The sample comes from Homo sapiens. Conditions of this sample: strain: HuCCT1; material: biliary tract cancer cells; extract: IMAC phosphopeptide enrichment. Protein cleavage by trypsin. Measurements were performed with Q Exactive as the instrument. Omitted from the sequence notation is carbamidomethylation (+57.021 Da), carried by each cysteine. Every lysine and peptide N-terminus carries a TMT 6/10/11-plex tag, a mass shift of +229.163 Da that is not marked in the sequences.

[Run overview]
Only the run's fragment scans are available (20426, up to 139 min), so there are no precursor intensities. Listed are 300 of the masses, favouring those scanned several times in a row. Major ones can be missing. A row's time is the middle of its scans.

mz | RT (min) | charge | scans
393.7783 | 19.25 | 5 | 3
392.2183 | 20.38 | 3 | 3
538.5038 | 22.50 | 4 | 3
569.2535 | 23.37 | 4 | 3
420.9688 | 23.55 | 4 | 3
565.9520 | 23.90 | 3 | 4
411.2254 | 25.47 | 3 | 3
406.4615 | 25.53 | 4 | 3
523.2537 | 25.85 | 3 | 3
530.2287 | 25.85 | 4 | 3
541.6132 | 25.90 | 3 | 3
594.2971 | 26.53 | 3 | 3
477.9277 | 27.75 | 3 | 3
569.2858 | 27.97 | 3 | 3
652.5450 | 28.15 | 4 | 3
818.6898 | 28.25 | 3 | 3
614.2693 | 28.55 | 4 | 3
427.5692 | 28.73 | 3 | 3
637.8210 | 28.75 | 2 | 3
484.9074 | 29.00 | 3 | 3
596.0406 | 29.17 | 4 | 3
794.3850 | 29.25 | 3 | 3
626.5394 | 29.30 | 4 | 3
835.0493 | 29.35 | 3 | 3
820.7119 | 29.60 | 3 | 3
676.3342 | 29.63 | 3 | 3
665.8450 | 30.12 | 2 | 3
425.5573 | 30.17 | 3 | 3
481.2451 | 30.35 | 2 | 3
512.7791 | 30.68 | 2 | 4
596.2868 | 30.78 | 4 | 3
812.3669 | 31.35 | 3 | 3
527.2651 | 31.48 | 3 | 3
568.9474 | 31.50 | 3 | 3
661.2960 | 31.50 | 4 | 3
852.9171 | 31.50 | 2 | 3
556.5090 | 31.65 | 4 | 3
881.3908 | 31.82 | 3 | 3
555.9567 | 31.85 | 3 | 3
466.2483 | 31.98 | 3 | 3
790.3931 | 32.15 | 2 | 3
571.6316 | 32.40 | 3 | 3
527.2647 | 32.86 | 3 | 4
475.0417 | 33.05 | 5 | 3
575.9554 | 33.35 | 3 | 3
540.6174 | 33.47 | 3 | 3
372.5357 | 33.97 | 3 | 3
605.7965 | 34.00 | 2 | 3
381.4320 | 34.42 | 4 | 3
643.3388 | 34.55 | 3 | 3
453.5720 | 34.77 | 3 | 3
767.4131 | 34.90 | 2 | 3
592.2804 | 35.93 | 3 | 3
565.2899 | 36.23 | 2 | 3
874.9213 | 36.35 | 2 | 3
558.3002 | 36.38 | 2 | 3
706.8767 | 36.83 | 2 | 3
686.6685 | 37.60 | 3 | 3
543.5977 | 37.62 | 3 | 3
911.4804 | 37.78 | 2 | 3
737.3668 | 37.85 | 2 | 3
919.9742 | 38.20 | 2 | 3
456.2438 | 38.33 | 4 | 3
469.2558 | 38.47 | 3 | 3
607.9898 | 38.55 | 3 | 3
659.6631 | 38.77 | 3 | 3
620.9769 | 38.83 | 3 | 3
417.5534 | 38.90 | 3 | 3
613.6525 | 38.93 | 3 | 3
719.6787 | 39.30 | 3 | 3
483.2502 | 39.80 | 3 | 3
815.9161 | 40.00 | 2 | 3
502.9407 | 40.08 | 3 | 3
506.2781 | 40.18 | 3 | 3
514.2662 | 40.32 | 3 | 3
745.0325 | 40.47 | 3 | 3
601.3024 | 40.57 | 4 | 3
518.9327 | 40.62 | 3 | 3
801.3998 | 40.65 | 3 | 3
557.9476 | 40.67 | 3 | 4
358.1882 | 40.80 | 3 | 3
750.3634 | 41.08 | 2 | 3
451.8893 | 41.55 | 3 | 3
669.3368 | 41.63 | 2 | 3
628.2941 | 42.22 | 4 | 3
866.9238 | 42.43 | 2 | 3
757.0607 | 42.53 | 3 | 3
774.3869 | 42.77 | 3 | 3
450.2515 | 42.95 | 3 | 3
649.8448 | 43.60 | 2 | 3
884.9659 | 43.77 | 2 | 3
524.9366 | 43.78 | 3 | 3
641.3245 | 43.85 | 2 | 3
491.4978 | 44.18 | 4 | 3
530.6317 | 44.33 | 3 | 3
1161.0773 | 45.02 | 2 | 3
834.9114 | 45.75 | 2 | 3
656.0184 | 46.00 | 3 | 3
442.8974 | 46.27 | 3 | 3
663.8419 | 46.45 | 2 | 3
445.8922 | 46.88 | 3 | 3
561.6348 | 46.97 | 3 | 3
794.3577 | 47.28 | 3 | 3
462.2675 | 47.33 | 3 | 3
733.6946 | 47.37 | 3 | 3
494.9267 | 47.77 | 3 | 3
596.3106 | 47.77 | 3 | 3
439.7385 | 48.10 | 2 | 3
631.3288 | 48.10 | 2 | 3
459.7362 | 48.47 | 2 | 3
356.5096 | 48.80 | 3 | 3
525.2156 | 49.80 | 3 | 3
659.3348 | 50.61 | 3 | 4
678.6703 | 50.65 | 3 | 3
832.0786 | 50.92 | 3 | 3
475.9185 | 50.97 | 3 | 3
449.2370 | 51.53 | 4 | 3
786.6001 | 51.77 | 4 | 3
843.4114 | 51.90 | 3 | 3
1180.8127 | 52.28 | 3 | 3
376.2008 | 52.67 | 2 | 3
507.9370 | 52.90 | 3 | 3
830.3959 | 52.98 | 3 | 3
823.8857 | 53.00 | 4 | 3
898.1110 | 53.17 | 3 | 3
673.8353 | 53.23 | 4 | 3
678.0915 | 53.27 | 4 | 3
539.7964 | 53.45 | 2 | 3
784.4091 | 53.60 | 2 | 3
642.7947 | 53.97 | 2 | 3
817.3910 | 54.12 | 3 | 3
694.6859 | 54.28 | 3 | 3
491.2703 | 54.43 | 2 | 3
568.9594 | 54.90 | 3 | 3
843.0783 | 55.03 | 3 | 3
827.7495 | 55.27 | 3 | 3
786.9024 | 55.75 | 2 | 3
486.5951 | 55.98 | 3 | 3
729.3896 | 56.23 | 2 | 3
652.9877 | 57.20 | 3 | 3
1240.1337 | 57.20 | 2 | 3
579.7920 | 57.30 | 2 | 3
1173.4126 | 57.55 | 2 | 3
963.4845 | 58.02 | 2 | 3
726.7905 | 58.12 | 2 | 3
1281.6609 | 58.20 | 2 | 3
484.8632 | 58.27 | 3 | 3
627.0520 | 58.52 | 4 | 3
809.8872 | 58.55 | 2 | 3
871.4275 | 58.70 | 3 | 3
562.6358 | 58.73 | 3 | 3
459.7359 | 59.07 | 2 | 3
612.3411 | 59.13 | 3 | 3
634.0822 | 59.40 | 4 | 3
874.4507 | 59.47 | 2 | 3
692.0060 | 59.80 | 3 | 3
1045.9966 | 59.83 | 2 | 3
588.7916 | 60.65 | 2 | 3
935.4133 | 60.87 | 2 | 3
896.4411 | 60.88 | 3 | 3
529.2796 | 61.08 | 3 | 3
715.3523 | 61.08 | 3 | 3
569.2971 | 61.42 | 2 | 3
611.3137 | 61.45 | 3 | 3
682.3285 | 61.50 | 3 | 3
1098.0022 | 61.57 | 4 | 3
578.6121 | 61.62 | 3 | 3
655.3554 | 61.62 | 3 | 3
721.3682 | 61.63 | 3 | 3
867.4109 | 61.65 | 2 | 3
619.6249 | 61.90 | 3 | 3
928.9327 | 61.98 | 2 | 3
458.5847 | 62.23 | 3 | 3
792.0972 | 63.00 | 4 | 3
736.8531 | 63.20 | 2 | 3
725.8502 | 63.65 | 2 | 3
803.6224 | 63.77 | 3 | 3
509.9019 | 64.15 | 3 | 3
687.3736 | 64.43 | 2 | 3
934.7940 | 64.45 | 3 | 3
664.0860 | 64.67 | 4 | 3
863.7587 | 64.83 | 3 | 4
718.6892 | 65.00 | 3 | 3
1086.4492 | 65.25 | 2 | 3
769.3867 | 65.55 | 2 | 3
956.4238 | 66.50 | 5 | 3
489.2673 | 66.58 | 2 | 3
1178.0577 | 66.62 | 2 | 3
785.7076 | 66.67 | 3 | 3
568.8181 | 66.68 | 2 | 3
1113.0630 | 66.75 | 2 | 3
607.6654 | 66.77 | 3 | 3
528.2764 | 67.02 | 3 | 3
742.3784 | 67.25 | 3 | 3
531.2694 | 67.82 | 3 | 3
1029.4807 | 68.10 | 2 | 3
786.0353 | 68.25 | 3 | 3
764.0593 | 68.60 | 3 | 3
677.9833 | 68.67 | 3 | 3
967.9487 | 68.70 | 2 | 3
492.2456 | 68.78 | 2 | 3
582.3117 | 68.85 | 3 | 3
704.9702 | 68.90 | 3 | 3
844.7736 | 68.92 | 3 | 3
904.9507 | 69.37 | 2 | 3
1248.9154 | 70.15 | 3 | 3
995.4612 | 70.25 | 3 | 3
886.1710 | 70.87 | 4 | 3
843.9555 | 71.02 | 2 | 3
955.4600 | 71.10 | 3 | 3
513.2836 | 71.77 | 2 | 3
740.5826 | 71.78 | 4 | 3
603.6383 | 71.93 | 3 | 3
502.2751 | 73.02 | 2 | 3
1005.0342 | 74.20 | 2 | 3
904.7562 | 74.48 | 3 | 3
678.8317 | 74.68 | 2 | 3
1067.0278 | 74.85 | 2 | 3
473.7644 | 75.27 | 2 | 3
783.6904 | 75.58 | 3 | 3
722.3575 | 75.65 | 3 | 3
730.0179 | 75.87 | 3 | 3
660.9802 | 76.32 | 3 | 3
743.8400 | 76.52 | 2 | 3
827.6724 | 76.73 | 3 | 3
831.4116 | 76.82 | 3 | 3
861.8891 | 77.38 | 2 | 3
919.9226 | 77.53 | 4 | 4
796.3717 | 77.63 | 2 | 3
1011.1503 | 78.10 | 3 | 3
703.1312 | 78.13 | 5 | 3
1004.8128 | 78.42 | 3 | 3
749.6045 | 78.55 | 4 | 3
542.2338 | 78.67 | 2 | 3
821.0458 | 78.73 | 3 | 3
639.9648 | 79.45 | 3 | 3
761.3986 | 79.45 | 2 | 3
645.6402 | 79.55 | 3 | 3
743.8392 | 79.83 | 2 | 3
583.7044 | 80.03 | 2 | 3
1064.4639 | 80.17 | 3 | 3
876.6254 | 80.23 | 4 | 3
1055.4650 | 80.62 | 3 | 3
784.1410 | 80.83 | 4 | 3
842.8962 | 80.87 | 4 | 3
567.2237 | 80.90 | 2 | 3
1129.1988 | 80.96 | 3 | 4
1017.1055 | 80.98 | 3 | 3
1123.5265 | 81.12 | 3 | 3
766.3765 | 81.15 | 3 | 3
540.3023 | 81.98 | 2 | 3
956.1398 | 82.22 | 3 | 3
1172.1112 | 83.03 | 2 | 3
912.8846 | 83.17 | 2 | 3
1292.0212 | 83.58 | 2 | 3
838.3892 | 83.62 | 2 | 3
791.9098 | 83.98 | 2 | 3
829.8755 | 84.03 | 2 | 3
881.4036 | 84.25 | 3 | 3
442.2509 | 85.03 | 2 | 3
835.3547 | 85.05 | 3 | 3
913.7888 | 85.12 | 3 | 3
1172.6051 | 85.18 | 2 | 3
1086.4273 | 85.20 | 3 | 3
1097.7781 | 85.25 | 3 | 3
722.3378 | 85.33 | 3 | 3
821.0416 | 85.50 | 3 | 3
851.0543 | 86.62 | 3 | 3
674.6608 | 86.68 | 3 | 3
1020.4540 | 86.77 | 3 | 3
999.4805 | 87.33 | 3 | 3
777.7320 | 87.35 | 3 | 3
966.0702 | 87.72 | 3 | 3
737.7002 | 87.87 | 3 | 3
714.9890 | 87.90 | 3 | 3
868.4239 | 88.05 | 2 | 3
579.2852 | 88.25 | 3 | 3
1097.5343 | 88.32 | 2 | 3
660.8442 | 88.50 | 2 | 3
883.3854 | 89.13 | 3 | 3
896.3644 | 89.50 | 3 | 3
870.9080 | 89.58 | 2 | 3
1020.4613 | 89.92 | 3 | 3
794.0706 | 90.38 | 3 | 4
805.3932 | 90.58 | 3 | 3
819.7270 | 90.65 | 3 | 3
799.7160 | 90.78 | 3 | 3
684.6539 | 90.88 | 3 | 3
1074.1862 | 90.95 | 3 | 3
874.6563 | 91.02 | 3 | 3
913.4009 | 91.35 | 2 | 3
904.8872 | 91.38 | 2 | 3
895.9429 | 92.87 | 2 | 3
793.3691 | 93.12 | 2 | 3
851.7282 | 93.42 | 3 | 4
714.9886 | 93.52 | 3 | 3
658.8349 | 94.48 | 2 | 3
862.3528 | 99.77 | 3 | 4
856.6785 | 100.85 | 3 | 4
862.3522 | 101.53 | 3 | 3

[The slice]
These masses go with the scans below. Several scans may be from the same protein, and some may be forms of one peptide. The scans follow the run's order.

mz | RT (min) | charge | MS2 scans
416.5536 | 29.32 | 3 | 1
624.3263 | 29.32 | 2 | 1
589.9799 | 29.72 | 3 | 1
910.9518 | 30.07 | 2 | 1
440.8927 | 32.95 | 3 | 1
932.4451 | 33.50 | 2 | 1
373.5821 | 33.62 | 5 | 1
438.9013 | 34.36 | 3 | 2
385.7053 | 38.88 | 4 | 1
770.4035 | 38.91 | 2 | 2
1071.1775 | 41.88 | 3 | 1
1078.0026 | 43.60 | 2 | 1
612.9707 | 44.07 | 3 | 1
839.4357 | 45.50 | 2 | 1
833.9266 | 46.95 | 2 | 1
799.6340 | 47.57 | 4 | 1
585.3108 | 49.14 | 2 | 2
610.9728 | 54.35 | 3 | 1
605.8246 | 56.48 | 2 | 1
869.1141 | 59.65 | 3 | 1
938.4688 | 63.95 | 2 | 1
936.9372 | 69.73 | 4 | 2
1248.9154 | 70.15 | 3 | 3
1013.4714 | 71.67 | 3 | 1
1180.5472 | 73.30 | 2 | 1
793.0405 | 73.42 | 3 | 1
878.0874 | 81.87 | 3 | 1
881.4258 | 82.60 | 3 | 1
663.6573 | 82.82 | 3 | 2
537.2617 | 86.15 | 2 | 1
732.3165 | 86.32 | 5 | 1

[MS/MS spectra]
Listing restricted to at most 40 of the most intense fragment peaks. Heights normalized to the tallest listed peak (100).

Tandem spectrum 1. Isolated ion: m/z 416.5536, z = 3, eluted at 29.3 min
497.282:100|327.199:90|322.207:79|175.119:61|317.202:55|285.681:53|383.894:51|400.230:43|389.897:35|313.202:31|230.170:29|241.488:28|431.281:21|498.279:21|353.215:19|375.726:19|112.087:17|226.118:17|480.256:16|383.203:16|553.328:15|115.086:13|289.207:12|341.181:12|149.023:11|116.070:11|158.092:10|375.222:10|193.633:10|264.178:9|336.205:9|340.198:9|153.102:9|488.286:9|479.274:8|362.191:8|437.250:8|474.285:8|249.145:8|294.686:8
First choice: SPRT(+79.97)PPQR (confidence 0.99)
Protein: UBX domain-containing protein 2B (UBXN2B, Q14CS0)
Fragment matches:
175.119 → y1
400.230 → y3
497.282 → y4
249.145 → y4 2+
317.202 → b1
285.681 → b3 2+
158.092 → y1-NH3
383.203 → y3-NH3
479.274 → y4-H2O
480.256 → y4-NH3
553.328 → b3-NH3
327.199 → b4-H3PO4 2+
375.726 → b5-H3PO4 2+
488.286 → b7-H3PO4 2+
289.207 → a1
383.894 → parent-H3PO4 3+
226.118 → int. PQ
112.087 → imm. R-NH3
230.170 → cleaved tag

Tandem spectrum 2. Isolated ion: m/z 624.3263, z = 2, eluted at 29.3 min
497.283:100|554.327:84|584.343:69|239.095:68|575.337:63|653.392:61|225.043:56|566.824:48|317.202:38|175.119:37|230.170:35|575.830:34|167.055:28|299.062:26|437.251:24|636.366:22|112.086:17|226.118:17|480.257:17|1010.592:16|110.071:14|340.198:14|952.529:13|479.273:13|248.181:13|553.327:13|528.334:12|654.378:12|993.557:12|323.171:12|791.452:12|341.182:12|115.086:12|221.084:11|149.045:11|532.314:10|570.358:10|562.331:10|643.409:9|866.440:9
The same neutral mass as scan 1, in a different charge state and at about the same time. Shared peaks include that scan's b1, y1 and y4.
First choice: SPRT(+79.97)PPQR (confidence 0.98)
Protein: UBX domain-containing protein 2B (UBXN2B, Q14CS0)
Fragment matches:
175.119 → y1
497.283 → y4
317.202 → b1
570.358 → b3
479.273 → y4-H2O
480.257 → y4-NH3
553.327 → b3-NH3
653.392 → b4-H3PO4
575.337 → parent-H3PO4 2+
323.171 → int. PPQ
112.086 → imm. R-NH3
230.170 → cleaved tag

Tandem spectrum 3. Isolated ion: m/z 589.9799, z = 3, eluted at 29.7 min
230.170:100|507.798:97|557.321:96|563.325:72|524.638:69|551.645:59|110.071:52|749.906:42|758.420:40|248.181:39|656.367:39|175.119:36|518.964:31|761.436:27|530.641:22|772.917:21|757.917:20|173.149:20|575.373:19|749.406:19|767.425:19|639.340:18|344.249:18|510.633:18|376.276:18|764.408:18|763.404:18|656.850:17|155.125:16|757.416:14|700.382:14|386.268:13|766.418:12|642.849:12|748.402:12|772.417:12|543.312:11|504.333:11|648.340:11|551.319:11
First choice: RSNS(+79.97)PRGEAQK (confidence 0.80); RS(+79.97)NSPRGEAQK (confidence 0.20)
Protein: Msx2-interacting protein (SPEN, Q96T58)
Fragment matches under the best match:
376.276 → y1
504.333 → y2
575.373 → y3
761.436 → y5
507.798 → y7 2+
386.268 → b1
642.849 → y10-H3PO4 2+
656.367 → b4-H3PO4
557.321 → parent-H3PO4 3+
230.170 → cleaved tag

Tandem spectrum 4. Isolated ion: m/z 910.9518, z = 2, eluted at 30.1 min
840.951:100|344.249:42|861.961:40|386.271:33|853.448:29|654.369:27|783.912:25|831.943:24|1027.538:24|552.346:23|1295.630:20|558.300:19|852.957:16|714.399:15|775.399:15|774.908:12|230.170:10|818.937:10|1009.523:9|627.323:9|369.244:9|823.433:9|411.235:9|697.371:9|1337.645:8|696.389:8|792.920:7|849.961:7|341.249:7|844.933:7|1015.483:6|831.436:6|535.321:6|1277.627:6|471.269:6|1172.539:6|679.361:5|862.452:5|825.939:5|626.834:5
First choice: RPS(+79.97)PTSGDSRPAAGR (confidence 0.50); RPSPTS(+79.97)GDSRPAAGR (confidence 0.15); RPSPT(+79.97)SGDSRPAAGR (confidence 0.10); RPSPTSGDS(+79.97)RPAAGR (confidence 0.05)
Protein: RNA exonuclease 1 homolog (REXO1, Q8N1G1)
Fragment matches under the best match:
471.269 → y5
714.399 → y7
386.271 → b1
696.389 → y7-H2O
697.371 → y7-NH3
1337.645 → y14-H3PO4
552.346 → b3-H3PO4
1009.523 → b8-H3PO4
626.834 → b10-H3PO4 2+
774.908 → b14-H3PO4 2+
861.961 → parent-H3PO4 2+
230.170 → cleaved tag

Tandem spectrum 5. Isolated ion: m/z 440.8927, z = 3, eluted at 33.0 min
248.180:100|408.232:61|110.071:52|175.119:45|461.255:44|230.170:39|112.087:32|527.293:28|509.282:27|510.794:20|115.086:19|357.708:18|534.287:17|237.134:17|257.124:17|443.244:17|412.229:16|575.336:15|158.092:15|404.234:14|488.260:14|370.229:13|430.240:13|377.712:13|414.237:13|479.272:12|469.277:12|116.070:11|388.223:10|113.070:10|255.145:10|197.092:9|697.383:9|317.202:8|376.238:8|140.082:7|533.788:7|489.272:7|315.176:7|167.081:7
First choice: SSGPRPPS(+79.97)AR (confidence 0.99)
Protein: UBX domain-containing protein 2B (UBXN2B, Q14CS0)
Fragment matches:
175.119 → y1
317.202 → b1
404.234 → b2
461.255 → b3
357.708 → b5 2+
158.092 → y1-NH3
315.176 → y3-H3PO4
412.229 → y4-H3PO4
509.282 → y5-H3PO4
255.145 → y5-H3PO4 2+
443.244 → b3-H2O
697.383 → b5-NH3
489.272 → b8-H3PO4 2+
376.238 → a2
408.232 → parent-H3PO4 3+
112.087 → imm. R-NH3
230.170 → cleaved tag

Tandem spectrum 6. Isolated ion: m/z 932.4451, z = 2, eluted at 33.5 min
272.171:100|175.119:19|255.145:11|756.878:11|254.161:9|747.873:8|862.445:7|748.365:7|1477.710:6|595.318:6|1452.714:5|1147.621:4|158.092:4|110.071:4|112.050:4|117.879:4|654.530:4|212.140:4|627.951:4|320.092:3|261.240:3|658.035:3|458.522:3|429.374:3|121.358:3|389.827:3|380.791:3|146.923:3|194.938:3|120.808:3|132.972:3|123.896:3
First choice: SRS(+79.97)PNRFDAHDPR (confidence 0.60); S(+79.97)RSPNRFDAHDPR (confidence 0.25)
Protein: Msx2-interacting protein (SPEN, Q96T58)
Fragment matches under the best match:
175.119 → y1
272.171 → y2
1477.710 → b10
158.092 → y1-NH3
254.161 → y2-H2O
255.145 → y2-NH3
747.873 → b11-H3PO4 2+
110.071 → imm. H

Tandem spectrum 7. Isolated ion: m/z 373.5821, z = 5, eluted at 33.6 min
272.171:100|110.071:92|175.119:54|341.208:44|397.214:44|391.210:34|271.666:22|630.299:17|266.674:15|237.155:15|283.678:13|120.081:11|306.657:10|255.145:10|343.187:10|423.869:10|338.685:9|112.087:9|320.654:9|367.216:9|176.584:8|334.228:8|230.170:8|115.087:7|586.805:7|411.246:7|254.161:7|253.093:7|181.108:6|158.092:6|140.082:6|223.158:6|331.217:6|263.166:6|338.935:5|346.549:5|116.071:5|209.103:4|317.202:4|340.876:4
First choice: SRS(+79.97)PNRFDAHDPR (confidence 0.99)
Protein: Msx2-interacting protein (SPEN, Q96T58)
Fragment matches:
175.119 → y1
272.171 → y2
317.202 → b1
237.155 → b2 2+
320.654 → b3 2+
423.869 → b8 3+
158.092 → y1-NH3
254.161 → y2-H2O
255.145 → y2-NH3
271.666 → b3-H3PO4 2+
181.108 → int. AH-CO
209.103 → int. AH
253.093 → int. HD
630.299 → int. PNRFD
110.071 → imm. H
112.087 → imm. R-NH3
120.081 → imm. F
230.170 → cleaved tag

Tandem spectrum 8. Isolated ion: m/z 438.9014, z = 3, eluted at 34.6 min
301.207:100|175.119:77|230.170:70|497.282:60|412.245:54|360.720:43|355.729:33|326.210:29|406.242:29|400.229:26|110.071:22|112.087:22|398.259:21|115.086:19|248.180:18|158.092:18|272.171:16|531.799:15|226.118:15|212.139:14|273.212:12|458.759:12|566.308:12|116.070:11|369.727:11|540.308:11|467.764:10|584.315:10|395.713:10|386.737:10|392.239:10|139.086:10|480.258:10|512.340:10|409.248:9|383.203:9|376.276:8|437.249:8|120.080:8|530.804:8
First choice: APPRS(+79.97)PPQR (confidence 0.99)
Protein: Isoform 3 of Na(+)/H(+) exchange regulatory cofactor NHE-RF2 (NHERF2, Q15599-3)
Fragment matches:
175.119 → y1
400.229 → y3
497.282 → y4
301.207 → b1
398.259 → b2
326.210 → b4 2+
158.092 → y1-NH3
383.203 → y3-NH3
480.258 → y4-NH3
566.308 → y5-H3PO4
458.759 → y8-H3PO4 2+
360.720 → b5-H3PO4 2+
409.248 → b6-H3PO4 2+
273.212 → a1
406.242 → parent-H3PO4 3+
226.118 → int. PQ
112.087 → imm. R-NH3
230.170 → cleaved tag

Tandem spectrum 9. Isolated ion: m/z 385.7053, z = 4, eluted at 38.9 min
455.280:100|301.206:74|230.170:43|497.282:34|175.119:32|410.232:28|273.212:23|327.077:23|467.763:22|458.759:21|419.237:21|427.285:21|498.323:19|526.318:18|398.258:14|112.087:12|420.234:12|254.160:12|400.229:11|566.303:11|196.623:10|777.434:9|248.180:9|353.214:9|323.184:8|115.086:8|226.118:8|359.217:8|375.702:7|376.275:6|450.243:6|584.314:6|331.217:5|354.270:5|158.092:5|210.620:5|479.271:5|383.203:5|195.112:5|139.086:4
Compared with scan 8, this peptide measures about 225.11 Da heavier. The peaks in common include that scan's b1, b2, y1, y3 and y4.
First choice: APGAPPRS(+79.97)PPQR (confidence 0.99)
Protein: Isoform 3 of Na(+)/H(+) exchange regulatory cofactor NHE-RF2 (NHERF2, Q15599-3)
Fragment matches:
175.119 → y1
400.229 → y3
497.282 → y4
301.206 → b1
398.258 → b2
455.280 → b3
526.318 → b4
158.092 → y1-NH3
383.203 → y3-NH3
479.271 → y4-H2O
566.303 → y5-H3PO4
410.232 → y7-H3PO4 2+
458.759 → y8-H3PO4 2+
273.212 → a1
427.285 → a3
498.323 → a4
195.112 → int. PP
226.118 → int. PQ
254.160 → int. PR
112.087 → imm. R-NH3
230.170 → cleaved tag

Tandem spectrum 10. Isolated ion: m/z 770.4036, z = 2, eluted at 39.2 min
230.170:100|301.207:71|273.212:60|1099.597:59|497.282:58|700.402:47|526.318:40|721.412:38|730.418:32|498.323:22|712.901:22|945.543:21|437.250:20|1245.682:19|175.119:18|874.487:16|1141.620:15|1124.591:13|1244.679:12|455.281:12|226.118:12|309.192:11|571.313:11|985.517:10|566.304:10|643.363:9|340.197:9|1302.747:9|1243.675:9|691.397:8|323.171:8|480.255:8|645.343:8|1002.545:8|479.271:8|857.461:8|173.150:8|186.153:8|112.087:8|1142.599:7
The same neutral mass as scan 9, in a different charge state and at about the same time. Shared peaks include scan 9's b1, b3, b4, y1 and y4.
First choice: APGAPPRS(+79.97)PPQR (confidence 0.99)
Protein: Isoform 3 of Na(+)/H(+) exchange regulatory cofactor NHE-RF2 (NHERF2, Q15599-3)
Fragment matches:
175.119 → y1
497.282 → y4
301.207 → b1
455.281 → b3
526.318 → b4
479.271 → y4-H2O
480.255 → y4-NH3
566.304 → y5-H3PO4
1141.620 → y11-H3PO4
571.313 → y11-H3PO4 2+
945.543 → b8-H3PO4
273.212 → a1
498.323 → a4
721.412 → parent-H3PO4 2+
226.118 → int. PQ
323.171 → int. PPQ
112.087 → imm. R-NH3
230.170 → cleaved tag

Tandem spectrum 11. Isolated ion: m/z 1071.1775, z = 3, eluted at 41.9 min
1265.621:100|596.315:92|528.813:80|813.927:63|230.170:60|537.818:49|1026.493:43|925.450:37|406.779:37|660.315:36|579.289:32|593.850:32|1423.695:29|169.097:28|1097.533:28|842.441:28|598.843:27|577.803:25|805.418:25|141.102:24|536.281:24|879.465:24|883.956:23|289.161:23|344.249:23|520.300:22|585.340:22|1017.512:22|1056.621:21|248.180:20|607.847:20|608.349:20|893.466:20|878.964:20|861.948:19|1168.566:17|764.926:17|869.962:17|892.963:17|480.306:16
First choice: RKS(+79.97)EDGTPAEDGTPAATGGSQPPSM(+15.99)GR (confidence 0.80); RKSEDGT(+79.97)PAEDGTPAATGGSQPPSM(+15.99)GR (confidence 0.05)
Protein: Myb-binding protein 1A (MYBBP1A, Q9BQG0)
Fragment matches under the best match:
660.315 → y6
577.803 → b5 2+
805.418 → b10 2+
596.315 → y6-CH4SO
925.450 → y10-CH4SO
1026.493 → y11-CH4SO
1097.533 → y12-CH4SO
1168.566 → y13-CH4SO
1265.621 → y14-CH4SO
1423.695 → y16-CH4SO
406.779 → b3-H3PO4 2+
1056.621 → b5-H3PO4
528.813 → b5-H3PO4 2+
607.847 → b7-H3PO4 2+
813.927 → b11-H3PO4 2+
842.441 → b12-H3PO4 2+
892.963 → b13-H3PO4 2+
230.170 → cleaved tag
608.349 → b7-H3PO4 2+ isotope
893.466 → b13-H3PO4 2+ isotope

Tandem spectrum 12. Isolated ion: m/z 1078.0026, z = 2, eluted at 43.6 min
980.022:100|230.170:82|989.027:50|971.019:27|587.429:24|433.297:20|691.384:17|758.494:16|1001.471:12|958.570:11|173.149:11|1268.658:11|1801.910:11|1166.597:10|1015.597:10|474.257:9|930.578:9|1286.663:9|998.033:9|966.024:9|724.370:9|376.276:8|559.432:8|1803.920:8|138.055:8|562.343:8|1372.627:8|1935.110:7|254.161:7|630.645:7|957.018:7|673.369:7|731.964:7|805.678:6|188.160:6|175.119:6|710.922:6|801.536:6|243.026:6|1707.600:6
First choice: KGNAEGS(+79.97)S(+79.97)DEEGK (confidence 0.99)
Protein: Hepatoma-derived growth factor (HDGF, P51858)
Fragment matches:
376.276 → y1
433.297 → y2
562.343 → y3
691.384 → y4
587.429 → b1
758.494 → b3
958.570 → b5
1015.597 → b6
673.369 → y4-H2O
559.432 → a1
930.578 → a5
230.170 → cleaved tag

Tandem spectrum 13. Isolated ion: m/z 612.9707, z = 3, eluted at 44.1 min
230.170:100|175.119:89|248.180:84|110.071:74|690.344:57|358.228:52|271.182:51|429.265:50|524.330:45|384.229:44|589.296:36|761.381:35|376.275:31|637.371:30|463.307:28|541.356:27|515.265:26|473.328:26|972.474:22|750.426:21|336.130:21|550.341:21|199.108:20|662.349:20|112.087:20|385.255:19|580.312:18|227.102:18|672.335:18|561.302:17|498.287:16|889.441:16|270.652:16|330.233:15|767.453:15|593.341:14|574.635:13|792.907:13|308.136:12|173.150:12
First choice: QACTAQT(+79.97)PEPLRR (confidence 0.99)
Protein: Ras GTPase-activating-like protein IQGAP3 (IQGAP3, Q86VI3)
Fragment matches:
175.119 → y1
541.356 → y4
271.182 → y4 2+
767.453 → y6
384.229 → y6 2+
358.228 → b1
429.265 → b2
589.296 → b3
690.344 → b4
761.381 → b5
889.441 → b6
524.330 → y4-NH3
750.426 → y6-NH3
672.335 → b4-H2O
972.474 → b7-H3PO4
330.233 → a1
561.302 → a3
662.349 → a4
580.312 → parent-H3PO4 3+
199.108 → int. PE-CO
227.102 → int. PE
593.341 → int. PEPLR
112.087 → imm. R-NH3
230.170 → cleaved tag

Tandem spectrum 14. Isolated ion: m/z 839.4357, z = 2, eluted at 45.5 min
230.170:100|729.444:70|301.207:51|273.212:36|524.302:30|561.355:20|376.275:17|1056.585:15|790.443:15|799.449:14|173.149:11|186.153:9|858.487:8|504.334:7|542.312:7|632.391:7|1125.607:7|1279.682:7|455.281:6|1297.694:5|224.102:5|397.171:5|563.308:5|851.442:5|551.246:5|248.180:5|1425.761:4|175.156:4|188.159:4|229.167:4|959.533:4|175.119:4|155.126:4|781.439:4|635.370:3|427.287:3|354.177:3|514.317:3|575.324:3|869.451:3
First choice: APGS(+79.97)PTEPAGQK (confidence 0.99)
Protein: Myb-binding protein 1A (MYBBP1A, Q9BQG0)
Fragment matches:
376.275 → y1
504.334 → y2
561.355 → y3
632.391 → y4
729.444 → y5
858.487 → y6
959.533 → y7
1056.585 → y8
301.207 → b1
455.281 → b3
1125.607 → y9-H3PO4
563.308 → y9-H3PO4 2+
1279.682 → y11-H3PO4
524.302 → b4-H3PO4
851.442 → b7-H3PO4
273.212 → a1
427.287 → a3
790.443 → parent-H3PO4 2+
354.177 → int. PAGQ
230.170 → cleaved tag

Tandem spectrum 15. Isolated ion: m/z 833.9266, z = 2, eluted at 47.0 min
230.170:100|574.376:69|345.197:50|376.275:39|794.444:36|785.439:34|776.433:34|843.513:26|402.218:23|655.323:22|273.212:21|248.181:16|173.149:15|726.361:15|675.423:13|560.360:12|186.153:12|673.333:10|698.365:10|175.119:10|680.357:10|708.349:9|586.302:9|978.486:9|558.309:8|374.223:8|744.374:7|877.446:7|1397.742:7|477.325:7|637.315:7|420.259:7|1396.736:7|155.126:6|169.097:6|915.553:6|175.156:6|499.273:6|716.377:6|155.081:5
First choice: DGPSS(+79.97)APATPTK (confidence 0.90); DGPSSAPAT(+79.97)PTK (confidence 0.05)
Protein: Deubiquitinating protein VCPIP1 (VCPIP1, Q96JH7)
Fragment matches under the best match:
376.275 → y1
477.325 → y2
574.376 → y3
675.423 → y4
843.513 → y6
345.197 → b1
402.218 → b2
499.273 → b3
586.302 → b4
655.323 → b5-H3PO4
726.361 → b6-H3PO4
374.223 → a2
558.309 → a4
155.081 → int. GP
169.097 → int. AP
230.170 → cleaved tag

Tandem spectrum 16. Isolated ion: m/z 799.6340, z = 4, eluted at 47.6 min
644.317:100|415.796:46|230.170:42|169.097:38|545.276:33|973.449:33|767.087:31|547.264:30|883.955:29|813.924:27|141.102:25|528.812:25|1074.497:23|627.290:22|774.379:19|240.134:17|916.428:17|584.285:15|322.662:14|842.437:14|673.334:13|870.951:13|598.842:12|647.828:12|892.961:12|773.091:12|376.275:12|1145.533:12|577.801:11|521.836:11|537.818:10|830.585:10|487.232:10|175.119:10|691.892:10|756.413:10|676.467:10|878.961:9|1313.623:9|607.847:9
First choice: RKS(+79.97)EDGTPAEDGTPAATGGSQPPSMGR (confidence 0.70); RKSEDGT(+79.97)PAEDGTPAATGGSQPPSMGR (confidence 0.25)
Protein: Myb-binding protein 1A (MYBBP1A, Q9BQG0)
Fragment matches under the best match:
175.119 → y1
547.264 → y5
644.317 → y6
322.662 → y6 2+
916.428 → y9
973.449 → y10
487.232 → y10 2+
1074.497 → y11
1145.533 → y12
1313.623 → y14
577.801 → b5 2+
627.290 → y6-NH3
528.812 → b5-H3PO4 2+
607.847 → b7-H3PO4 2+
647.828 → b7-H2O 2+
691.892 → b9-H3PO4 2+
756.413 → b10-H3PO4 2+
813.924 → b11-H3PO4 2+
842.437 → b12-H3PO4 2+
892.961 → b13-H3PO4 2+
141.102 → int. PA-CO
169.097 → int. PA
240.134 → int. PAA
230.170 → cleaved tag

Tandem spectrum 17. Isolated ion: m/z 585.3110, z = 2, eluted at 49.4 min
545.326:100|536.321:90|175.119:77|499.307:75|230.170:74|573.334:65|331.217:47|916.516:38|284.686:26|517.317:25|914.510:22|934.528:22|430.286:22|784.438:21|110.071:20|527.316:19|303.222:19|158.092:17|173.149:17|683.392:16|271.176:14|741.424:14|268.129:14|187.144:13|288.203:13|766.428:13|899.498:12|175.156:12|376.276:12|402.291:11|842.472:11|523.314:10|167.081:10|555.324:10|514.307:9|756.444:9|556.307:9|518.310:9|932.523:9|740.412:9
First choice: TVS(+79.97)PSTIR (confidence 0.98)
Protein: Deubiquitinating protein VCPIP1 (VCPIP1, Q96JH7)
Fragment matches:
175.119 → y1
288.203 → y2
573.334 → y5
331.217 → b1
430.286 → b2
158.092 → y1-NH3
271.176 → y2-NH3
555.324 → y5-H2O
556.307 → y5-NH3
741.424 → y7-H3PO4
499.307 → b3-H3PO4
683.392 → b5-H3PO4
784.438 → b6-H3PO4
303.222 → a1
402.291 → a2
536.321 → parent-H3PO4 2+
230.170 → cleaved tag

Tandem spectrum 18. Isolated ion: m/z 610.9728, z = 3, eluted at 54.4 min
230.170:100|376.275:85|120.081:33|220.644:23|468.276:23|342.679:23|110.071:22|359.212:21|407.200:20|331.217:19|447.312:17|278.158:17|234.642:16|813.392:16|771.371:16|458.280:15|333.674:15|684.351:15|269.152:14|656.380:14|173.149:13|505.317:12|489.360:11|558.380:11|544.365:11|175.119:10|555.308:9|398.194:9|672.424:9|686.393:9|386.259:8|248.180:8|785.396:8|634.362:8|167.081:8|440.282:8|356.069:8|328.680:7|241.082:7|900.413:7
First choice: THSEEFTNS(+79.97)LK (confidence 0.95)
Protein: SH2 domain-containing protein 4A (SH2D4A, Q9H788)
Fragment matches:
376.275 → y1
489.360 → y2
328.680 → y3 2+
331.217 → b1
468.276 → b2
234.642 → b2 2+
555.308 → b3
278.158 → b3 2+
684.351 → b4
342.679 → b4 2+
813.392 → b5
407.200 → b5 2+
558.380 → y3-H3PO4
672.424 → y4-H3PO4
269.152 → b3-H2O 2+
333.674 → b4-H2O 2+
398.194 → b5-H2O 2+
440.282 → a2
785.396 → a5
110.071 → imm. H
120.081 → imm. F
230.170 → cleaved tag

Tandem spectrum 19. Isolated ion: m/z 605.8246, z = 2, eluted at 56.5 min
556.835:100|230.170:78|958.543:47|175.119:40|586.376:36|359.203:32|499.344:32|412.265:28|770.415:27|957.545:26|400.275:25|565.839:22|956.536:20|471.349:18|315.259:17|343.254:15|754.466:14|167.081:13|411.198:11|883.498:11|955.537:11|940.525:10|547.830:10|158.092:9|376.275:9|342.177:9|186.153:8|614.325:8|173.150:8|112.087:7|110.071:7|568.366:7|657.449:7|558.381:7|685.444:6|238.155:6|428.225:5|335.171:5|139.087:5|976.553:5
First choice: LGVSVS(+79.97)PSR (confidence 0.99)
Protein: Zinc finger CCCH domain-containing protein 18 (ZC3H18, Q86VM9)
Fragment matches:
175.119 → y1
359.203 → y3
343.254 → b1
400.275 → b2
499.344 → b3
586.376 → b4
685.444 → b5
158.092 → y1-NH3
342.177 → y3-NH3
428.225 → y4-H3PO4
614.325 → y6-H3PO4
770.415 → y8-H3PO4
568.366 → b4-H2O
754.466 → b6-H3PO4
315.259 → a1
471.349 → a3
558.381 → a4
657.449 → a5
556.835 → parent-H3PO4 2+
112.087 → imm. R-NH3
230.170 → cleaved tag

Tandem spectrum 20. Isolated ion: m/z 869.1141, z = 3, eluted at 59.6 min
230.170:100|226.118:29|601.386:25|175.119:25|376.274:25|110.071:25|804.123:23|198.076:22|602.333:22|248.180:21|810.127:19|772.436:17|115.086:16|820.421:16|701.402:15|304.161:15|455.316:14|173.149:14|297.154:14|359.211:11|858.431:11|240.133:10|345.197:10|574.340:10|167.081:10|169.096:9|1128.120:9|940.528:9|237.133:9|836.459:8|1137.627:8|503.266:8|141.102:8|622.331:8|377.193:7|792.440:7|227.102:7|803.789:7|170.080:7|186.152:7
First choice: ESGVVAVS(+79.97)PEKSES(+79.97)PQK (confidence 0.65); ESGVVAVSPEKS(+79.97)ES(+79.97)PQK (confidence 0.15); ESGVVAVS(+79.97)PEKS(+79.97)ESPQK (confidence 0.10)
Protein: Msx2-interacting protein (SPEN, Q96T58)
Fragment matches under the best match:
376.274 → y1
601.386 → y3
359.211 → b1
503.266 → b3
602.333 → b4
701.402 → b5
772.436 → b6
940.528 → b8-H3PO4
574.340 → a4
230.170 → cleaved tag

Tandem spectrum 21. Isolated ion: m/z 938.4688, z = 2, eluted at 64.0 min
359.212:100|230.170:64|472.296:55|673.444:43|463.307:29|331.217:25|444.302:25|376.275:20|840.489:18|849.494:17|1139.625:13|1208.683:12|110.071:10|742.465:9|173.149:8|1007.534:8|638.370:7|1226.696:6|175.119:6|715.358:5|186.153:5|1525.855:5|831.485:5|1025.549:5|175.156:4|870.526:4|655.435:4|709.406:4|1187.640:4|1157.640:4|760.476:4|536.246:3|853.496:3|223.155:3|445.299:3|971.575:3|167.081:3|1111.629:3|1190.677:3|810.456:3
First choice: EIPS(+79.97)ATQS(+79.97)PISK (confidence 0.95)
Protein: Myb-binding protein 1A (MYBBP1A, Q9BQG0)
Fragment matches:
376.275 → y1
463.307 → y2
673.444 → y4
359.212 → b1
472.296 → b2
445.299 → y2-H2O
655.435 → y4-H2O
742.465 → y5-H3PO4
870.526 → y6-H3PO4
971.575 → y7-H3PO4
638.370 → b4-H3PO4
709.406 → b5-H3PO4
810.456 → b6-H3PO4
331.217 → a1
444.302 → a2
230.170 → cleaved tag

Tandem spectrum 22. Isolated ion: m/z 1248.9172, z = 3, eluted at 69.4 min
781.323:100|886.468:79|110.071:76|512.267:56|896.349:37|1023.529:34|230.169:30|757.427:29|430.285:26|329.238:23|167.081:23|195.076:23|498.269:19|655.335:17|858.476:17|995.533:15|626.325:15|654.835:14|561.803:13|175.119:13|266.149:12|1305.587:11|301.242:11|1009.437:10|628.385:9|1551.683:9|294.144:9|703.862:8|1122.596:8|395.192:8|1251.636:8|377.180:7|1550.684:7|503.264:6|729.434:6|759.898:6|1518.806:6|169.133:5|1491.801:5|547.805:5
First choice: VTPTEEHVEGPLPS(+79.97)PVTNGTSPAQLN(+0.98)GGSACSSR via the M+1 peak (confidence 0.90)
Protein: Isoform 3 of Na(+)/H(+) exchange regulatory cofactor NHE-RF2 (NHERF2, Q15599-3) (or a close relative)
Fragment matches:
175.119 → y1
781.323 → y8
896.349 → y9
1009.437 → y10
1305.587 → y13
1550.684 → y16
329.238 → b1
430.285 → b2
628.385 → b4
757.427 → b5
886.468 → b6
1023.529 → b7
512.267 → b7 2+
1122.596 → b8
561.803 → b8 2+
1251.636 → b9
626.325 → b9 2+
654.835 → b10 2+
1518.806 → b12
759.898 → b12 2+
503.264 → b7-H2O 2+
301.242 → a1
729.434 → a5
858.476 → a6
995.533 → a7
110.071 → imm. H
230.169 → cleaved tag
655.335 → b10 2+ isotope
1551.683 → y16 isotope

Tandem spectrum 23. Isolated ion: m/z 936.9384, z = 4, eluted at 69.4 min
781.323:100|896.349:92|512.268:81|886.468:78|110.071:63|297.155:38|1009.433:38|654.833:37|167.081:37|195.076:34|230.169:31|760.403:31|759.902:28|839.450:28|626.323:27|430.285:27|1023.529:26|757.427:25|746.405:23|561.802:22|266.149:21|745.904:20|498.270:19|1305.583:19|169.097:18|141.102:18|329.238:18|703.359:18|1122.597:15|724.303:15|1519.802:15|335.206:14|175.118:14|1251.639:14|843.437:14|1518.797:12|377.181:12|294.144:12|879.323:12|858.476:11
First choice: VTPTEEHVEGPLPS(+79.97)PVTNGTSPAQLN(+0.98)GGSACSSR via the M+1 peak (confidence 0.90)
Protein: Isoform 3 of Na(+)/H(+) exchange regulatory cofactor NHE-RF2 (NHERF2, Q15599-3) (or a close relative)
Fragment matches:
175.118 → y1
724.303 → y7
781.323 → y8
896.349 → y9
1009.433 → y10
1305.583 → y13
329.238 → b1
430.285 → b2
757.427 → b5
886.468 → b6
1023.529 → b7
512.268 → b7 2+
1122.597 → b8
561.802 → b8 2+
1251.639 → b9
626.323 → b9 2+
654.833 → b10 2+
703.359 → b11 2+
1518.797 → b12
759.902 → b12 2+
879.323 → y9-NH3
858.476 → a6
141.102 → int. PA-CO
169.097 → int. PA
297.155 → int. PAQ
110.071 → imm. H
230.169 → cleaved tag
760.403 → b12 2+ isotope
1519.802 → b12 isotope

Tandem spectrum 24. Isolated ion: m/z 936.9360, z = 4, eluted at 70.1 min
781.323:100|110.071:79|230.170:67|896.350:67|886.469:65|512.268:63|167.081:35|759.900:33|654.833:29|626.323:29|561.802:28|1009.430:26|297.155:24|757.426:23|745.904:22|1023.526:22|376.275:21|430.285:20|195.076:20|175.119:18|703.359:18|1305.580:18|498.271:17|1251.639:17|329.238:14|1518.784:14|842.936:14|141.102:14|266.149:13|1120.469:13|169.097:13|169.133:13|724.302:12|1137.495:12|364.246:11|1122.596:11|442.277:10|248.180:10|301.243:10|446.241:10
First choice: VTPTEEHVEGPLPSPVT(+79.97)NGTSPAQLN(+0.98)GGSACSSR via the M+1 peak (confidence 0.90)
Protein: Isoform 3 of Na(+)/H(+) exchange regulatory cofactor NHE-RF2 (NHERF2, Q15599-3) (or a close relative)
Fragment matches:
175.119 → y1
724.302 → y7
781.323 → y8
896.350 → y9
1009.430 → y10
1137.495 → y11
1305.580 → y13
329.238 → b1
430.285 → b2
757.426 → b5
886.469 → b6
1023.526 → b7
512.268 → b7 2+
1122.596 → b8
561.802 → b8 2+
1251.639 → b9
626.323 → b9 2+
654.833 → b10 2+
703.359 → b11 2+
1518.784 → b12
759.900 → b12 2+
1120.469 → y11-NH3
842.936 → b14-H2O 2+
301.243 → a1
141.102 → int. PA-CO
169.097 → int. PA
297.155 → int. PAQ
110.071 → imm. H
230.170 → cleaved tag

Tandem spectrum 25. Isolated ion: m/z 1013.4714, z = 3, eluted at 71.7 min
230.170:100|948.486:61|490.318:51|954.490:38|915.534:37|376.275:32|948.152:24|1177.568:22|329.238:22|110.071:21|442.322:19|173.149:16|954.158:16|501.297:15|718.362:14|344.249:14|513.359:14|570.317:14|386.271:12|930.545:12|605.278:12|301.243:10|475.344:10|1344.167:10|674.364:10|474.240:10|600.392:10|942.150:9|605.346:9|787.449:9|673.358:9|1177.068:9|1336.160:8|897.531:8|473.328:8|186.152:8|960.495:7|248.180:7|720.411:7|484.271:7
First choice: RDS(+79.97)GVGSGLEAQESWERLS(+79.97)DGGK (confidence 0.50); RDSGVGS(+79.97)GLEAQESWERLS(+79.97)DGGK (confidence 0.25); RDS(+79.97)GVGSGLEAQES(+79.97)WERLSDGGK (confidence 0.05)
Protein: Sterol regulatory element-binding protein cleavage-activating protein (SCAP, Q12770)
Fragment matches under the best match:
376.275 → y1
490.318 → y3
605.346 → y4
386.271 → b1
501.297 → b2
674.364 → y5-H3PO4
787.449 → y6-H3PO4
673.358 → y10-H3PO4 2+
484.271 → b2-NH3
570.317 → b3-H3PO4
230.170 → cleaved tag

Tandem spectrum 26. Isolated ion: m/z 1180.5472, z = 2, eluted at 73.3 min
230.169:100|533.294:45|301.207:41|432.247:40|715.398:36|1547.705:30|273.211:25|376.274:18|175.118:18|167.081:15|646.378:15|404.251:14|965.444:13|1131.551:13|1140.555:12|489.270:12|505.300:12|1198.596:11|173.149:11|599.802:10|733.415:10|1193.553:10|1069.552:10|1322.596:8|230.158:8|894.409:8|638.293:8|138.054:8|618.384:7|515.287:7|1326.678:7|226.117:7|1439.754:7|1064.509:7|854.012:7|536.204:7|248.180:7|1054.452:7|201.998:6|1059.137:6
First choice: AMTLS(+79.97)PQEEVAAGQMASSSR (confidence 0.99)
Protein: Transforming acidic coiled-coil-containing protein 3 (TACC3, Q9Y6A5)
Fragment matches:
175.118 → y1
638.293 → y6
894.409 → y9
965.444 → y10
1064.509 → y11
1193.553 → y12
1322.596 → y13
1547.705 → y15
301.207 → b1
432.247 → b2
533.294 → b3
646.378 → b4
515.287 → b3-H2O
715.398 → b5-H3PO4
1069.552 → b8-H3PO4
1198.596 → b9-H3PO4
273.211 → a1
404.251 → a2
505.300 → a3
618.384 → a4
1131.551 → parent-H3PO4 2+
226.117 → int. PQ
230.169 → cleaved tag

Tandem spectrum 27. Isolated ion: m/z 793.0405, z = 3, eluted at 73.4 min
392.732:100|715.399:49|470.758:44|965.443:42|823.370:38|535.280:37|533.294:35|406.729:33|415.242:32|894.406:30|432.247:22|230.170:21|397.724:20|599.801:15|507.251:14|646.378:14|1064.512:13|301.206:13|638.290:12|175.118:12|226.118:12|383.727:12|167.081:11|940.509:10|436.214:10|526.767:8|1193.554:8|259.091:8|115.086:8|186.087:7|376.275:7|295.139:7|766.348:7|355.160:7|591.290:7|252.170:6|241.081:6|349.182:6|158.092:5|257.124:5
First choice: AMT(+79.97)LSP(+15.99)QEEVAAGQMASSSR via the M+1 peak (confidence 0.50); AM(+15.99)TLS(+79.97)PQEEVAAGQMASSSR via the M+1 peak (confidence 0.45); AM(+15.99)T(+79.97)LSPQEEVAAGQMASSSR via the M+1 peak (confidence 0.05)
Protein: Transforming acidic coiled-coil-containing protein 3 (TACC3, Q9Y6A5)
Fragment matches under the best match:
175.118 → y1
349.182 → y3
436.214 → y4
507.251 → y5
638.290 → y6
766.348 → y7
823.370 → y8
894.406 → y9
965.443 → y10
1064.512 → y11
1193.554 → y12
301.206 → b1
432.247 → b2
158.092 → y1-NH3
715.399 → b5-H3PO4
257.124 → int. AGQ
230.170 → cleaved tag

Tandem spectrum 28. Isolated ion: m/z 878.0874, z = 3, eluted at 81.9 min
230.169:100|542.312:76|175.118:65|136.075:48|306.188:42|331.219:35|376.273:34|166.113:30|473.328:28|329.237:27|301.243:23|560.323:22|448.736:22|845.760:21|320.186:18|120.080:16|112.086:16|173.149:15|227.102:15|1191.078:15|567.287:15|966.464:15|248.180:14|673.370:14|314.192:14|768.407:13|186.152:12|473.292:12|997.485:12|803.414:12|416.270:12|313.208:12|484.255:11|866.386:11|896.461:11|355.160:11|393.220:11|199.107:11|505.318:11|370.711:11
First choice: VSGS(+79.97)PEQAVEENLSSYSLDRR (confidence 0.90)
Protein: Transforming acidic coiled-coil-containing protein 3 (TACC3, Q9Y6A5)
Fragment matches:
175.118 → y1
331.219 → y2
166.113 → y2 2+
896.461 → y7
448.736 → y7 2+
329.237 → b1
416.270 → b2
473.292 → b3
866.386 → b6
313.208 → y2-H2O
314.192 → y2-NH3
966.464 → y8-NH3
542.312 → b4-H3PO4
768.407 → b6-H3PO4
301.243 → a1
199.107 → int. PE-CO
227.102 → int. PE
355.160 → int. PEQ
112.086 → imm. R-NH3
136.075 → imm. Y
230.169 → cleaved tag

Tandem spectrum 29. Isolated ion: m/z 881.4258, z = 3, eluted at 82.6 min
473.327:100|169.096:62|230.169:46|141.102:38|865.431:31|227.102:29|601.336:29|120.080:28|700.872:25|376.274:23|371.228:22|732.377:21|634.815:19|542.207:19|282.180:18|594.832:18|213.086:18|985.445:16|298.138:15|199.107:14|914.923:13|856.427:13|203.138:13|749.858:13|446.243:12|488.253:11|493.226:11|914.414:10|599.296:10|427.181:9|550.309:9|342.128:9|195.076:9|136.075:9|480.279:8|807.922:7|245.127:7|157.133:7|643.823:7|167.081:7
First choice: TDKSS(+79.97)ASAPDVDDPEAFPALA (confidence 0.45); TDKS(+79.97)SASAPDVDDPEAFPALA (confidence 0.35); TDKSSAS(+79.97)APDVDDPEAFPALA (confidence 0.05)
Protein: SERPINE1 mRNA-binding protein 1 (SERBP1, Q8NC51)
Fragment matches under the best match:
203.138 → y2
371.228 → y4
446.243 → b2
643.823 → b8 2+
749.858 → b10 2+
914.414 → b13 2+
480.279 → b5-H3PO4 2+
599.296 → b7-H2O 2+
594.832 → b8-H3PO4 2+
634.815 → b8-H2O 2+
700.872 → b10-H3PO4 2+
807.922 → b12-H3PO4 2+
865.431 → b13-H3PO4 2+
282.180 → int. PAL
298.138 → int. PEA
342.128 → int. DPE
427.181 → int. PDVD
542.207 → int. PDVDD
120.080 → imm. F
230.169 → cleaved tag
914.923 → b13 2+ isotope

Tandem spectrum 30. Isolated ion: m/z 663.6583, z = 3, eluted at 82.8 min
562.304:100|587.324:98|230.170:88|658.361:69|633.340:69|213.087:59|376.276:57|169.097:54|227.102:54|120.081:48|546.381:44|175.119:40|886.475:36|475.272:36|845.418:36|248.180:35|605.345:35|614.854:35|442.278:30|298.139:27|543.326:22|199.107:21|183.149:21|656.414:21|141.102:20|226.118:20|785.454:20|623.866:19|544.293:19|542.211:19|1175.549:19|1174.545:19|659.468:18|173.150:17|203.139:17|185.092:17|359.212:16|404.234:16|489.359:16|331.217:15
First choice: SSASAPDVDDPEAFPALA (confidence 0.90)
Protein: SERPINE1 mRNA-binding protein 1 (SERBP1, Q8NC51)
Fragment matches:
203.139 → y2
404.234 → b2
475.272 → b3
562.304 → b4
633.340 → b5
845.418 → b7
1174.545 → b10
544.293 → b4-H2O
605.345 → a5
298.139 → int. PEA
542.211 → int. PDVDD
120.081 → imm. F
230.170 → cleaved tag
1175.549 → b10 isotope

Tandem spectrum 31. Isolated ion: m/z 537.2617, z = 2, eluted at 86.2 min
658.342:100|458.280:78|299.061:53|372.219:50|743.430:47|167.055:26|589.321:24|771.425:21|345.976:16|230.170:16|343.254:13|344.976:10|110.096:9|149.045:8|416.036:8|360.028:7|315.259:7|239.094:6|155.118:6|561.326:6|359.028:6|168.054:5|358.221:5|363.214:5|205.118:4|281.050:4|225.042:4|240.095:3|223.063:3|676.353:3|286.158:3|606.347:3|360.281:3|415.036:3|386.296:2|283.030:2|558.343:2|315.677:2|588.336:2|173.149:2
First choice: LDMS(+79.97)LVS (confidence 0.95)
Protein: Centromere protein O (CENPO, Q9BU64)
Fragment matches:
205.118 → y2
343.254 → b1
458.280 → b2
589.321 → b3
658.342 → b4-H3PO4
771.425 → b5-H3PO4
315.259 → a1
561.326 → a3
230.170 → cleaved tag

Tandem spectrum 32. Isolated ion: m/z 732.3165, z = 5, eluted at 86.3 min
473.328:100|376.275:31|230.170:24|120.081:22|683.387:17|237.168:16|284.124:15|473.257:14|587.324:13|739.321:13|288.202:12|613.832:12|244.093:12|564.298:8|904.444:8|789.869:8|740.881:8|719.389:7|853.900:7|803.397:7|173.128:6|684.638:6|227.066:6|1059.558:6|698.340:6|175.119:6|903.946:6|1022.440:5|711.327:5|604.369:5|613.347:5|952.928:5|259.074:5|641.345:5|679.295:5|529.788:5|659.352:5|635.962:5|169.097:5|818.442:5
First choice: LEDSEVRS(+79.97)VAS(+79.97)NQSEM(+15.99)EFSS(+79.97)LQDMPK (confidence 0.30); LEDSEVRS(+79.97)VAS(+79.97)NQSEM(+15.99)EFS(+79.97)SLQDMPK (confidence 0.30); LEDSEVRS(+79.97)VAS(+79.97)NQS(+79.97)EM(+15.99)EFSSLQDMPK (confidence 0.25)
Protein: Cell cycle and apoptosis regulator protein 2 (CCAR2, Q8N163)
Fragment matches under the best match:
376.275 → y1
473.328 → y2
237.168 → y2 2+
604.369 → y3
719.389 → y4
587.324 → b3
803.397 → b5
529.788 → b7 2+
698.340 → b10 2+
564.298 → b8-H3PO4 2+
613.832 → b9-H3PO4 2+
789.869 → b12-H3PO4 2+
853.900 → b13-H3PO4 2+
244.093 → int. QD
120.081 → imm. F
230.170 → cleaved tag

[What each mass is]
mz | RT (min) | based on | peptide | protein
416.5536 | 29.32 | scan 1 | SPRT(+79.97)PPQR | UBXN2B
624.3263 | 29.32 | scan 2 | SPRT(+79.97)PPQR | UBXN2B
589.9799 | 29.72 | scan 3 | RSNS(+79.97)PRGEAQK (site uncertain) | SPEN
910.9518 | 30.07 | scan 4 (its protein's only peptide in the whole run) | RPS(+79.97)PTSGDSRPAAGR (site uncertain) | REXO1 (rests on one peptide)
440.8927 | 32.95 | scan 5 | SSGPRPPS(+79.97)AR | UBXN2B
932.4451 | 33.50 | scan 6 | SRS(+79.97)PNRFDAHDPR (site uncertain) | SPEN
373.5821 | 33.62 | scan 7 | SRS(+79.97)PNRFDAHDPR | SPEN
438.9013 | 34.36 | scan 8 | APPRS(+79.97)PPQR | NHERF2
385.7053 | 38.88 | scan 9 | APGAPPRS(+79.97)PPQR | NHERF2
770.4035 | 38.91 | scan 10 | APGAPPRS(+79.97)PPQR | NHERF2
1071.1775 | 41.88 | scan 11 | RKS(+79.97)EDGTPAEDGTPAATGGSQPPSM(+15.99)GR (site uncertain) | MYBBP1A
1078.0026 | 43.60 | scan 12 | KGNAEGS(+79.97)S(+79.97)DEEGK | HDGF
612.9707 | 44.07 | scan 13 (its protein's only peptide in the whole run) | QACTAQT(+79.97)PEPLRR | IQGAP3 (rests on one peptide)
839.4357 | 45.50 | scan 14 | APGS(+79.97)PTEPAGQK | MYBBP1A
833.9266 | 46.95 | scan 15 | DGPSS(+79.97)APATPTK (site uncertain) | VCPIP1
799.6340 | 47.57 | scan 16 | RKS(+79.97)EDGTPAEDGTPAATGGSQPPSMGR (site uncertain) | MYBBP1A
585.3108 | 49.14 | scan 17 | TVS(+79.97)PSTIR | VCPIP1
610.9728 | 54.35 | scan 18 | THSEEFTNS(+79.97)LK | SH2D4A
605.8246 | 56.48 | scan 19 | LGVSVS(+79.97)PSR | ZC3H18
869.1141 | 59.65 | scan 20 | ESGVVAVS(+79.97)PEKSES(+79.97)PQK (site uncertain) | SPEN
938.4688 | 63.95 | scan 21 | EIPS(+79.97)ATQS(+79.97)PISK | MYBBP1A
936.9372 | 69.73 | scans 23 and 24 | VTPTEEHVEGPLPS(+79.97)PVTNGTSPAQLN(+0.98)GGSACSSR via the M+1 peak | NHERF2 (or a close relative)
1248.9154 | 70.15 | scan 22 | VTPTEEHVEGPLPS(+79.97)PVTNGTSPAQLN(+0.98)GGSACSSR via the M+1 peak | NHERF2 (or a close relative)
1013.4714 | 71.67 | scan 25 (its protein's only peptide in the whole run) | RDS(+79.97)GVGSGLEAQESWERLS(+79.97)DGGK (site uncertain) | SCAP (rests on one peptide)
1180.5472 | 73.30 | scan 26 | AMTLS(+79.97)PQEEVAAGQMASSSR | TACC3
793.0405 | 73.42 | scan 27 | AMT(+79.97)LSP(+15.99)QEEVAAGQMASSSR via the M+1 peak (site uncertain) | TACC3
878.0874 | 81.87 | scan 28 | VSGS(+79.97)PEQAVEENLSSYSLDRR | TACC3
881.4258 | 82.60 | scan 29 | TDKSS(+79.97)ASAPDVDDPEAFPALA (site uncertain) | SERBP1
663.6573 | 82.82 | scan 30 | SSASAPDVDDPEAFPALA | SERBP1
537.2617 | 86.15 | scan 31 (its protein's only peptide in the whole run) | LDMS(+79.97)LVS | CENPO (rests on one peptide)
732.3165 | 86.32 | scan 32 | LEDSEVRS(+79.97)VAS(+79.97)NQSEM(+15.99)EFSS(+79.97)LQDMPK (site uncertain) | CCAR2

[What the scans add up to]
- Scans 1, 2 and 5: 2 peptides of UBX domain-containing protein 2B (UBXN2B, Q14CS0). These scans cover residues 16-25 and 56-63 of its 331 residues.
- Scans 3, 6, 7 and 20: 3 peptides of Msx2-interacting protein (SPEN, Q96T58). These scans cover residues 188-200, 1854-1864 and 2113-2129 of its 3664 residues.
- Scans 8, 9, 10, 22, 23 and 24: 3 peptides of Isoform 3 of Na(+)/H(+) exchange regulatory cofactor NHE-RF2 (NHERF2, Q15599-3). These scans cover residues 13-24 and 130-163 of its 226 residues. 1 of the peptides could also come from a close relative.
- Scans 11, 14, 16 and 21: 3 peptides of Myb-binding protein 1A (MYBBP1A, Q9BQG0). These scans cover residues 1156-1167, 1184-1210 and 1264-1275 of its 1328 residues.
- Scans 15 and 17: 2 peptides of Deubiquitinating protein VCPIP1 (VCPIP1, Q96JH7). These scans cover residues 745-764 of its 1222 residues.
- Scans 26, 27 and 28: 2 peptides of Transforming acidic coiled-coil-containing protein 3 (TACC3, Q9Y6A5). These scans cover residues 174-194 and 313-332 of its 838 residues.
- Scans 29 and 30: 2 peptides of SERPINE1 mRNA-binding protein 1 (SERBP1, Q8NC51). These scans cover residues 388-408 of its 408 residues.